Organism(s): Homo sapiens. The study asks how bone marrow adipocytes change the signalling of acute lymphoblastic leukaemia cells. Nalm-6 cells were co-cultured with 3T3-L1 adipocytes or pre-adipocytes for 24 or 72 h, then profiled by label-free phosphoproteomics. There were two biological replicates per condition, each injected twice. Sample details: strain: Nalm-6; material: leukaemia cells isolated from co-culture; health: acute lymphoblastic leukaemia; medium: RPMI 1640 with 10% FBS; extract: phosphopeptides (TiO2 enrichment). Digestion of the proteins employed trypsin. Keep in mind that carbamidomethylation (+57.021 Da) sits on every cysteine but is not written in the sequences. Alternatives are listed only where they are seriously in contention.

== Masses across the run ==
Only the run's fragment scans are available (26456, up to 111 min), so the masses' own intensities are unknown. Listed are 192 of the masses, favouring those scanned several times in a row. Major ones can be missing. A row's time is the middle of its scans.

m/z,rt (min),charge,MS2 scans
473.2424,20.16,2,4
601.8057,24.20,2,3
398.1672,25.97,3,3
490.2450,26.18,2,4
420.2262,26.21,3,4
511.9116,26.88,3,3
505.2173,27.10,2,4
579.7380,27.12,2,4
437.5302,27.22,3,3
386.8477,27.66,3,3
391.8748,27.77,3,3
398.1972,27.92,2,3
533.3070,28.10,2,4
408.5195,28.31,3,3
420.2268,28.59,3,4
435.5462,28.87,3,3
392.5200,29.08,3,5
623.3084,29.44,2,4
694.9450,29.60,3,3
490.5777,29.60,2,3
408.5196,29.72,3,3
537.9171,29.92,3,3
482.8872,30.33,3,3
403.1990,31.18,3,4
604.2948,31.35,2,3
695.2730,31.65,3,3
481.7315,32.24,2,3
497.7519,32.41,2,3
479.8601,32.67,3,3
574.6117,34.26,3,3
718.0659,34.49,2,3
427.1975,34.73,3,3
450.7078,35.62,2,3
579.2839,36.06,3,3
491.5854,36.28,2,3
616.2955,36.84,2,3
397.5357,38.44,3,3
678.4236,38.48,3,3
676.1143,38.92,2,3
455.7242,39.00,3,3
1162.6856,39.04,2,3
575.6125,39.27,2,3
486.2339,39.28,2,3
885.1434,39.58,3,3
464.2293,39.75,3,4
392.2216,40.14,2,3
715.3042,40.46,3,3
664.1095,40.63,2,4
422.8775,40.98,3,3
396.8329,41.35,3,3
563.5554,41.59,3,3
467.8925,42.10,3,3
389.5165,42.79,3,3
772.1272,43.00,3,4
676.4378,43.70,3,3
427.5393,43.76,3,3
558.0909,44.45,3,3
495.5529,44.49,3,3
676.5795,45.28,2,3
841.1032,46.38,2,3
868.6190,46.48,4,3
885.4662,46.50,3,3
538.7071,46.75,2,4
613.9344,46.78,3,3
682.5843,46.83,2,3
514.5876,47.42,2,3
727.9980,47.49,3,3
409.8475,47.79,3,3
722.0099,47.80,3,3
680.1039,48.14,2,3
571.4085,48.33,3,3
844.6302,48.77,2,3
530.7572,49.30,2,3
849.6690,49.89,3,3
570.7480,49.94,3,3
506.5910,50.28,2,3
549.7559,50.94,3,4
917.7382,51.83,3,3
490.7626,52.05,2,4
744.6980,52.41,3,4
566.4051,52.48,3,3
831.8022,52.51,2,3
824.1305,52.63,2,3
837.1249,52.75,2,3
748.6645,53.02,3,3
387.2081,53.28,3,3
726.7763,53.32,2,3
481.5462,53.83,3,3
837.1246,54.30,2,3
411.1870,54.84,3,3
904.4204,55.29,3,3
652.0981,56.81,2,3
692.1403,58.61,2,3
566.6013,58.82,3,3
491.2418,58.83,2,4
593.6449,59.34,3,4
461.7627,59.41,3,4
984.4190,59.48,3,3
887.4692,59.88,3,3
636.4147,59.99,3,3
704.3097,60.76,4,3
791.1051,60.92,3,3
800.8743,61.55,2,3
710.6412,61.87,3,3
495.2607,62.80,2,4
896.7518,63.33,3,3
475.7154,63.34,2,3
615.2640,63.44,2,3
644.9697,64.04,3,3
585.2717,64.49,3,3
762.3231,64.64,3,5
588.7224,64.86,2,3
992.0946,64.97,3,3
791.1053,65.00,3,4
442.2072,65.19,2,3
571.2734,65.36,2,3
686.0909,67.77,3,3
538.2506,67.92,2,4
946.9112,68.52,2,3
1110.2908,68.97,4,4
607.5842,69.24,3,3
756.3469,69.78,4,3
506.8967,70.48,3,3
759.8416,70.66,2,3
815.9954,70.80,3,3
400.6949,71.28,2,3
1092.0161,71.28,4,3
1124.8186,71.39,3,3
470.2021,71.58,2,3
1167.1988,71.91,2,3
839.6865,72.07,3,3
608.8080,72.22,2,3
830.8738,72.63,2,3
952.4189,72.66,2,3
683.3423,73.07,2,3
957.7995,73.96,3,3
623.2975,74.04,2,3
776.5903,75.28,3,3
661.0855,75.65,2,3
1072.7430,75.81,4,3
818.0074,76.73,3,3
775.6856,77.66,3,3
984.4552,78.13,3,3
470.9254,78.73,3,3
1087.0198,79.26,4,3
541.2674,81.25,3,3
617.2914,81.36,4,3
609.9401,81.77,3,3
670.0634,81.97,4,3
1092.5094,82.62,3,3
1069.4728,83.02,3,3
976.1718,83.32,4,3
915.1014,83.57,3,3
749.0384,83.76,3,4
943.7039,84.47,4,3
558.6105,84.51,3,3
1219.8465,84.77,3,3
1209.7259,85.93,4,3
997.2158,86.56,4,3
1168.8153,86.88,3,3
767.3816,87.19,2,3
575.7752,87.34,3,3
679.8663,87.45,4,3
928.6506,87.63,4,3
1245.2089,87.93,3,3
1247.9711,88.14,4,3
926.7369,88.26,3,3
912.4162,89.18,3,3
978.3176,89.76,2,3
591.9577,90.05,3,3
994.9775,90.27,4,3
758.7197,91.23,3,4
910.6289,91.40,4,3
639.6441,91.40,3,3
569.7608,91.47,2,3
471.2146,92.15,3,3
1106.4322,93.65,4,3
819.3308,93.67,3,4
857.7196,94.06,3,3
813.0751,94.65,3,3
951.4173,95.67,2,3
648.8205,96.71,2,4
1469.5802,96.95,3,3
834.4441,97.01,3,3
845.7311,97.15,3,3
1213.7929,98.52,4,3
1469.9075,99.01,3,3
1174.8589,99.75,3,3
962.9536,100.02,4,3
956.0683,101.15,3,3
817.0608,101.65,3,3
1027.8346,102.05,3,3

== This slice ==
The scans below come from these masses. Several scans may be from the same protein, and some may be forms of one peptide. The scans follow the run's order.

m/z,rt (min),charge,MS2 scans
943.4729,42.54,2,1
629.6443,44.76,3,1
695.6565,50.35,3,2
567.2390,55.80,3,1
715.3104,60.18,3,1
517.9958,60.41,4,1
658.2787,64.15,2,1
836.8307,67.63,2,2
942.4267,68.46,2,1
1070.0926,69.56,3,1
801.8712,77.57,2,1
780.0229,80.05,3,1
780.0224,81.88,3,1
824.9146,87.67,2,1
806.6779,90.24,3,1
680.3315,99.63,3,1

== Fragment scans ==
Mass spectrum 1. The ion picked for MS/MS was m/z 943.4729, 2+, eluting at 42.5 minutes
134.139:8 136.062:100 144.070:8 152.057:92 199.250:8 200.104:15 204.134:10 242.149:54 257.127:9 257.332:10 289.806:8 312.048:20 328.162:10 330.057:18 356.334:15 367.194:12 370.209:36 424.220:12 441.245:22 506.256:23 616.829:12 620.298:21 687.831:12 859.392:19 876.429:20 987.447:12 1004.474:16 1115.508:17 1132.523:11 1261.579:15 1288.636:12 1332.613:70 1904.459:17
Peak identities:
  204.134 y2
  506.256 y5
  620.298 y6
  1004.474 y9
  1132.523 y10
  1261.579 y11
  1332.613 y12
  242.149 b2
  370.209 b3
  441.245 b4
  859.392 y8-NH3
  987.447 y9-NH3
  1115.508 y10-NH3
  424.220 b4-NH3
  200.104 int. QA
  328.162 int. QQA
Call: LQQALAEQQQQNNTSGK
Match probability: 0.99
Alternative assignments: nothing close

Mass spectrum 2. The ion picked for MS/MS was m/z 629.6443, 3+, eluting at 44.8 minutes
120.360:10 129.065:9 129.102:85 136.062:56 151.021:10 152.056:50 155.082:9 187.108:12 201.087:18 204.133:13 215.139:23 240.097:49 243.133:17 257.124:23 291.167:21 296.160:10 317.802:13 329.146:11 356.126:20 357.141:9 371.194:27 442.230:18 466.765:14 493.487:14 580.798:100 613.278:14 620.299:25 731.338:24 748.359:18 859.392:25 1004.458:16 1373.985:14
Against scan 1, this peptide measures about 0.98 Da heavier. The peaks in common include that scan's y2, y6 and y9. Moved by the same mass: that scan's b2 to 243.133, b3 to 371.194, b4 to 442.230.
Peak identities:
  204.133 y2
  291.167 y3
  620.299 y6
  748.359 y7
  1004.458 y9
  243.133 b2
  371.194 b3
  442.230 b4
  129.102 y1-H2O
  187.108 y2-NH3
  731.338 y7-NH3
  859.392 y8-NH3
  215.139 a2
  329.146 int. Q(deam)QA
Call: LQ(deam)QALAEQQQQNNTSGK
Match probability: 0.95
Alternative assignments: nothing close

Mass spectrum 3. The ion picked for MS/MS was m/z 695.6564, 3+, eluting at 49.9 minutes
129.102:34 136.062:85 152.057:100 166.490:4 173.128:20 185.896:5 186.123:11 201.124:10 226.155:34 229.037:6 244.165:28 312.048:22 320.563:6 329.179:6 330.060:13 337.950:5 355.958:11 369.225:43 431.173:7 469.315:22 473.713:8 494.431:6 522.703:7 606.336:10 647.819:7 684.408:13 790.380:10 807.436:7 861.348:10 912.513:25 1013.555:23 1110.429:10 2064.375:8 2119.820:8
Peak identities:
  244.165 y2
  469.315 y4
  684.408 y6
  912.513 y8
  1013.555 y9
  186.123 b2
  129.102 y1-H2O
  226.155 y2-H2O
  861.348 b8-H3PO4
  431.173 b8-H3PO4 2+
  329.179 int. INT
Call: GKS(ph)ESQM(ox)DITDINTPKPK
Match probability: 0.55
Alternative assignments: GKSES(ph)QM(ox)DITDINTPKPK 0.35

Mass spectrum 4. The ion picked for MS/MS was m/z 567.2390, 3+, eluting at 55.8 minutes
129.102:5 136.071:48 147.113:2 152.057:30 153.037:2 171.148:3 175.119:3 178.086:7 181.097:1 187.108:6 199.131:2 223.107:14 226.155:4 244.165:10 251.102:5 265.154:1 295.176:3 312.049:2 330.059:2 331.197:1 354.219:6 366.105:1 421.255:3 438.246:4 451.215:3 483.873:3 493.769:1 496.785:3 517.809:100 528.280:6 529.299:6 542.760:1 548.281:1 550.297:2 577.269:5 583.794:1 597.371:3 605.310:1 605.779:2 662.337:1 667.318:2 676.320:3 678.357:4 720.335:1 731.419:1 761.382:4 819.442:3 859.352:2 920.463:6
Peak identities:
  147.113 y1
  244.165 y2
  331.197 y3
  529.299 y5
  265.154 y5 2+
  859.352 y7
  542.760 y9 2+
  483.873 y12 3+
  251.102 b2
  129.102 y1-H2O
  226.155 y2-H2O
  761.382 y7-H3PO4
  493.769 y9-H3PO4 2+
  577.269 y10-H3PO4 2+
  676.320 y12-H3PO4 2+
  223.107 a2
Call: YSPTS(ph)PKYS(ph)PTSPK
Match probability: 0.95
Alternative assignments: nothing close

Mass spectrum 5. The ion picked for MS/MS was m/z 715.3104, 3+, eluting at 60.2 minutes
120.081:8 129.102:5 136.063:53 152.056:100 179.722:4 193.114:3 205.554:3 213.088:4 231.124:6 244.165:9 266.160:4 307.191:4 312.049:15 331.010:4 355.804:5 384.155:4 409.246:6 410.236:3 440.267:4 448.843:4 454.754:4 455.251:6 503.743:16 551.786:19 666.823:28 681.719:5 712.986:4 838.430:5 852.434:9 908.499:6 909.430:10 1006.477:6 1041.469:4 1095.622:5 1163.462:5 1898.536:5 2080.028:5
Peak identities: no ion series assigned
Call: no confident match

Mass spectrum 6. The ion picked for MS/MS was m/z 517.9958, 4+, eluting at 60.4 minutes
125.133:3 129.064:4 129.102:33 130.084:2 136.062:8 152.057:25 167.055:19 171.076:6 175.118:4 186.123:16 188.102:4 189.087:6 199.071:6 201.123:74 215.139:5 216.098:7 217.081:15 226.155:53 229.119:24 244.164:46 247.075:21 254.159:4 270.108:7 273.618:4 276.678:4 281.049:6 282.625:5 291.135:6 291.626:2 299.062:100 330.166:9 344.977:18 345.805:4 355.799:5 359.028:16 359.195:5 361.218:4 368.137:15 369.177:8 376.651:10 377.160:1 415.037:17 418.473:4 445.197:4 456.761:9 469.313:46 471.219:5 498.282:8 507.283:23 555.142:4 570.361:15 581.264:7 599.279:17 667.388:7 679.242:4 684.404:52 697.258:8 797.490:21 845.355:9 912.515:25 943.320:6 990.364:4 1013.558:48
Peak identities:
  244.164 y2
  469.313 y4
  570.361 y5
  684.404 y6
  797.490 y7
  912.515 y8
  456.761 y8 2+
  1013.558 y9
  507.283 y9 2+
  186.123 b2
  697.258 b6
  943.320 b8
  129.102 y1-H2O
  130.084 y1-NH3
  226.155 y2-H2O
  276.678 y5-H2O 2+
  498.282 y9-H2O 2+
  471.219 b5-H3PO4
  599.279 b6-H3PO4
  679.242 b6-H2O
  845.355 b8-H3PO4
  330.166 int. DIT
Call: GKS(ph)ESQMDITDINTPKPK
Match probability: 0.75
Alternative assignments: GKSES(ph)QMDITDINTPKPK 0.25

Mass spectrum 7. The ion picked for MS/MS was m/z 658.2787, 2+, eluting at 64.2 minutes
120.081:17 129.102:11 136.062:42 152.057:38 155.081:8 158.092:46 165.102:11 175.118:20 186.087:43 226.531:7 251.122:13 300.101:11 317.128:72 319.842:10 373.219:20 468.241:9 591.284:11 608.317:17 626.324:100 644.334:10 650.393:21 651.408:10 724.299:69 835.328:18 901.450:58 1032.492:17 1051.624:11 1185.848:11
Peak identities:
  175.118 y1
  373.219 y3
  724.299 y6
  186.087 b2
  317.128 b3
  626.324 y6-H3PO4
  835.328 y7-NH3
  901.450 y8-H3PO4
  1032.492 y9-H3PO4
  300.101 b3-NH3
  158.092 a2
  120.081 imm. F
Call: NAMFQPSS(ph)PTR
Match probability: 0.80
Alternative assignments: NAMFQPS(ph)SPTR 0.15

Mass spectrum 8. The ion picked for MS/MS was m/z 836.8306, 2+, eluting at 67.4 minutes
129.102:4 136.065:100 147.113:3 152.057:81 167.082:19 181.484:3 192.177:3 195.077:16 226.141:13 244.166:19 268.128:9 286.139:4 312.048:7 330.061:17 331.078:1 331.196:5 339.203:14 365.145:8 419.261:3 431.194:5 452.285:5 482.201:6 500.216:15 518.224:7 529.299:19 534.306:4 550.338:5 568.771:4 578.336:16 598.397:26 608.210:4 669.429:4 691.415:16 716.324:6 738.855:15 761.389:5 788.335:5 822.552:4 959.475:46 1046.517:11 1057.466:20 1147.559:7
Peak identities:
  147.113 y1
  244.166 y2
  331.196 y3
  529.299 y5
  1057.466 y9
  129.102 y1-H2O
  761.389 y7-H3PO4
  959.475 y9-H3PO4
  1046.517 y10-H3PO4
  1147.559 y11-H3PO4
  431.194 b4-H3PO4
  518.224 b5-H3PO4
  716.324 b7-H3PO4
  268.128 int. PTS-H2O
  286.139 int. PTS
Call: YS(ph)PTSPTYS(ph)PTSPK
Match probability: 0.98
Alternative assignments: nothing close

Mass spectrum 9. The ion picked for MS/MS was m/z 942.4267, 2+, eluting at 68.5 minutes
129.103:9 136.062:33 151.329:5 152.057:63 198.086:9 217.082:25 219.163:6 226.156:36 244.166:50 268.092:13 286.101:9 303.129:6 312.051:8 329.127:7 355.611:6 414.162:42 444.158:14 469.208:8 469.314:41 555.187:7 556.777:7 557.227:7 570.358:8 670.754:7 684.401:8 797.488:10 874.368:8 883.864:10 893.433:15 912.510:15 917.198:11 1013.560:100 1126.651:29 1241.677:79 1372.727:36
Peak identities:
  244.166 y2
  469.314 y4
  570.358 y5
  684.401 y6
  797.488 y7
  912.510 y8
  1013.560 y9
  1126.651 y10
  1241.677 y11
  1372.727 y12
  217.082 b2
  129.103 y1-H2O
  226.156 y2-H2O
  286.101 b3-H3PO4
  414.162 b4-H3PO4
  874.368 b8-H3PO4
  893.433 precursor-H3PO4 2+
Call: SES(ph)QMDITDINTPKPK
Match probability: 0.95
Alternative assignments: nothing close

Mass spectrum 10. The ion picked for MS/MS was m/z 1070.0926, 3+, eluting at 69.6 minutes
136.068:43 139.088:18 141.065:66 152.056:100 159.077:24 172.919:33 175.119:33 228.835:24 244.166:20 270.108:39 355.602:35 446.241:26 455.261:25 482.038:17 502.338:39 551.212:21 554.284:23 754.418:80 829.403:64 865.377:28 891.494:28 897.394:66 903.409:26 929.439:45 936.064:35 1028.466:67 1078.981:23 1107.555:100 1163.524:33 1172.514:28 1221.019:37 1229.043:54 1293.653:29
Peak identities:
  175.119 y1
  502.338 y4
  754.418 y6
  446.241 y7 2+
  1107.555 y9
  554.284 y9 2+
  1293.653 y11
  829.403 y14 2+
  929.439 y16 2+
  1221.019 y21 2+
  159.077 b2
  1028.466 y18-H3PO4 2+
  1078.981 y19-H3PO4 2+
  141.065 b2-H2O
  270.108 b3-H2O
Call: GTEPS(ph)TDGETS(ph)EAESNYSVSEHHDTILR
Match probability: 0.40
Alternative assignments: GT(ph)EPSTDGETS(ph)EAESNYSVSEHHDTILR 0.25; GTEPST(ph)DGETS(ph)EAESNYSVSEHHDTILR 0.15

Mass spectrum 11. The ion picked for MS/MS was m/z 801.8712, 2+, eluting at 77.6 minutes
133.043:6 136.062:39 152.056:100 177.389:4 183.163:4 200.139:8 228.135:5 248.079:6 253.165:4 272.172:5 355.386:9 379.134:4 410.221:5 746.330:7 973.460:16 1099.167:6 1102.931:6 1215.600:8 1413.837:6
Peak identities:
  272.172 y2
  746.330 y6
  973.460 y8
  1215.600 y10
  228.135 b2
  200.139 a2
  133.043 imm. C(cam)
Call: NLCEININDNMPR
Match probability: 0.90
Alternative assignments: nothing close

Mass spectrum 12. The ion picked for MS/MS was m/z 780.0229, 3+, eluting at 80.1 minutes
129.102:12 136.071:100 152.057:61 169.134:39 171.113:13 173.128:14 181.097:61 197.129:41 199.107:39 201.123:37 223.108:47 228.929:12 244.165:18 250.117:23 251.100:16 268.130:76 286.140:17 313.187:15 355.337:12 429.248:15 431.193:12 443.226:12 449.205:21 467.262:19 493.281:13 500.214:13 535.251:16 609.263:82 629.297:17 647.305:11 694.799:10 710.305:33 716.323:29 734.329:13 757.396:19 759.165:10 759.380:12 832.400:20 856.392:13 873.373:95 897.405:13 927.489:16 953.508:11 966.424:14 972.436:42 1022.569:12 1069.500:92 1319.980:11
Peak identities:
  244.165 y2
  609.263 y5
  710.305 y6
  873.373 y7
  972.436 y8
  1069.500 y9
  535.251 y9 2+
  629.297 y11 2+
  251.100 b2
  449.205 b4
  734.329 b7
  897.405 b8
  129.102 y1-H2O
  313.187 y3-H3PO4
  431.193 b4-H2O
  716.323 b7-H2O
  966.424 b9-H2O
  223.108 a2
  169.134 int. PV-CO
  171.113 int. PT-CO
  181.097 int. PT-H2O
  197.129 int. PV
  199.107 int. PT
  268.130 int. SPT-H2O
  286.140 int. SPT
  647.305 int. PTSPTY
Call: YSPTSPTYSPTSPVYTPTS(ph)PK
Match probability: 0.98
Alternative assignments: nothing close

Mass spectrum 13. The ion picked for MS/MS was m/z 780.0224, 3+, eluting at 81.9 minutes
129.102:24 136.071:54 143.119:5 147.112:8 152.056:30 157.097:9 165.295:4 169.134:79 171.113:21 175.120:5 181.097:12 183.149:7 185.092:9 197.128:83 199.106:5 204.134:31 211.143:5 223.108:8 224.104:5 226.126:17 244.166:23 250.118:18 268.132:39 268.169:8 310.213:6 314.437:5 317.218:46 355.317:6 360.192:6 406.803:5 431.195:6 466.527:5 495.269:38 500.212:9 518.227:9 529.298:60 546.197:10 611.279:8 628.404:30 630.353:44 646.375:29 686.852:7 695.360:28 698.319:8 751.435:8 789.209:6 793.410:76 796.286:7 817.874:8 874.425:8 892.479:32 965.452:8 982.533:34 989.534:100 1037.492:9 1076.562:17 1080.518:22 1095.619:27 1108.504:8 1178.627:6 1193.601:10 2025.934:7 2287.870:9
Peak identities:
  147.112 y1
  244.166 y2
  529.298 y5
  630.353 y6
  793.410 y7
  892.479 y8
  989.534 y9
  495.269 y9 2+
  1076.562 y10
  129.102 y1-H2O
  157.097 y3-H2O 2+
  431.195 b4-H2O
  518.227 b5-H2O
  223.108 a2
  360.192 int. PVY
Call: YSPTSPTYS(ph)PTSPVYTPTSPK
Match probability: 0.25
Alternative assignments: YSPTS(ph)PTYSPTSPVYTPTSPK 0.25; YS(ph)PTSPTYSPTSPVYTPTSPK 0.20; YSPTSPTY(ph)SPTSPVYTPTSPK 0.05

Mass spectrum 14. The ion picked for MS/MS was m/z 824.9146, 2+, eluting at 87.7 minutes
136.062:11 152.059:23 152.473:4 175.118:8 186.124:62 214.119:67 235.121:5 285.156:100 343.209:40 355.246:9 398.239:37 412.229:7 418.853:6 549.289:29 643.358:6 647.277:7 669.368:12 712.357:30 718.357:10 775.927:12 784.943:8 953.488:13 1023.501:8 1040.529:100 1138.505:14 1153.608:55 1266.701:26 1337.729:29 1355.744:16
Peak identities:
  175.118 y1
  343.209 y3
  1138.505 y9
  718.357 y12 2+
  214.119 b2
  285.156 b3
  398.239 b4
  412.229 y4-H3PO4
  549.289 y5-H3PO4
  712.357 y6-H3PO4
  953.488 y8-H3PO4
  1040.529 y9-H3PO4
  1153.608 y10-H3PO4
  1266.701 y11-H3PO4
  1337.729 y12-H3PO4
  669.368 y12-H3PO4 2+
  186.124 a2
  775.927 precursor-H3PO4 2+
Call: NVALLSQLYHS(ph)PAR
Match probability: 0.99
Alternative assignments: nothing close

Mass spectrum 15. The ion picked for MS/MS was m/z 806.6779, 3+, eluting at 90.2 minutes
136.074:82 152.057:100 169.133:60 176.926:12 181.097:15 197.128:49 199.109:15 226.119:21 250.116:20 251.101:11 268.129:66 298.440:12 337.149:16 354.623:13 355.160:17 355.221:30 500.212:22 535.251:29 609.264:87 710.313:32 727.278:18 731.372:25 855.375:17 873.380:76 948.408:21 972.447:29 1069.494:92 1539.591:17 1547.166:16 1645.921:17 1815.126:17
Peak identities:
  609.264 y5
  710.313 y6
  873.380 y7
  972.447 y8
  1069.494 y9
  535.251 y9 2+
  251.101 b2
  169.133 int. PV-CO
  181.097 int. PT-H2O
  197.128 int. PV
  199.109 int. PT
  136.074 imm. Y
Call: YSPTSPTYS(ph)PTSPVYTPTS(ph)PK
Match probability: 0.30
Alternative assignments: YSPTS(ph)PTYSPTSPVYTPTS(ph)PK 0.20; YSPTSPTYSPTS(ph)PVYTPTS(ph)PK 0.10; YSPTSPTY(ph)SPTSPVYTPTS(ph)PK 0.05

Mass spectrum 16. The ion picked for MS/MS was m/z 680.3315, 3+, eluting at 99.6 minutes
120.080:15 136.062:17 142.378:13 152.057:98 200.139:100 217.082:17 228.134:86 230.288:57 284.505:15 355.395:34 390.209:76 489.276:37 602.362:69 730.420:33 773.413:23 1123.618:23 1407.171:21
Peak identities:
  390.209 y3
  489.276 y4
  602.362 y5
  730.420 y6
  228.134 b2
  200.139 a2
  217.082 int. SE
Call: NLSELQDTS(ph)LQQLVSQR
Match probability: 0.55
Alternative assignments: NLS(ph)ELQDTSLQQLVSQR 0.20; NLSELQDT(ph)SLQQLVSQR 0.15

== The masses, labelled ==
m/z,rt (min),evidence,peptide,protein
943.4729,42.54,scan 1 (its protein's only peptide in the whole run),LQQALAEQQQQNNTSGK,MED31 (rests on one peptide)
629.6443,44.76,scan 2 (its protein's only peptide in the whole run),LQ(deam)QALAEQQQQNNTSGK,MED31 (rests on one peptide)
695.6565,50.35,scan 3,GKS(ph)ESQM(ox)DITDINTPKPK (site uncertain),MME
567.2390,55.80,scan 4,YSPTS(ph)PKYS(ph)PTSPK,POLR2A
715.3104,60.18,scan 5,no label,-
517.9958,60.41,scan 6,GKS(ph)ESQMDITDINTPKPK (site uncertain),MME
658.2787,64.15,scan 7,NAMFQPSS(ph)PTR (site uncertain),GTF3C2
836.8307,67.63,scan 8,YS(ph)PTSPTYS(ph)PTSPK,POLR2A
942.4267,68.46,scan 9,SES(ph)QMDITDINTPKPK,MME
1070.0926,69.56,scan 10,GTEPS(ph)TDGETS(ph)EAESNYSVSEHHDTILR (only a guess),"DNTTIP2, if the peptide is right"
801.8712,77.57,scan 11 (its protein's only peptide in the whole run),NLCEININDNMPR,WDR91 (rests on one peptide)
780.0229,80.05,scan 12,YSPTSPTYSPTSPVYTPTS(ph)PK,POLR2A
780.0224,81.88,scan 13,YSPTSPTYS(ph)PTSPVYTPTSPK (only a guess),"POLR2A, if the peptide is right"
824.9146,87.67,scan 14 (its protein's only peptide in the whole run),NVALLSQLYHS(ph)PAR,ELAVL1 (rests on one peptide)
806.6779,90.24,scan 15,YSPTSPTYS(ph)PTSPVYTPTS(ph)PK (only a guess),"POLR2A, if the peptide is right"
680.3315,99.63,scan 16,NLSELQDTS(ph)LQQLVSQR (site uncertain),DNTTIP2

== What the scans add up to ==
- Scans 3, 6 and 9: 2 peptides of Neprilysin (MME, P08473). These scans cover residues 2-19 of its 750 residues.
- Scans 4, 8 and 12: 3 peptides of DNA-directed RNA polymerase II subunit RPB1 (POLR2A, P24928). These scans cover residues 1860-1873 and 1888-1922 of its 1970 residues. Scans 13 and 15 may belong here too.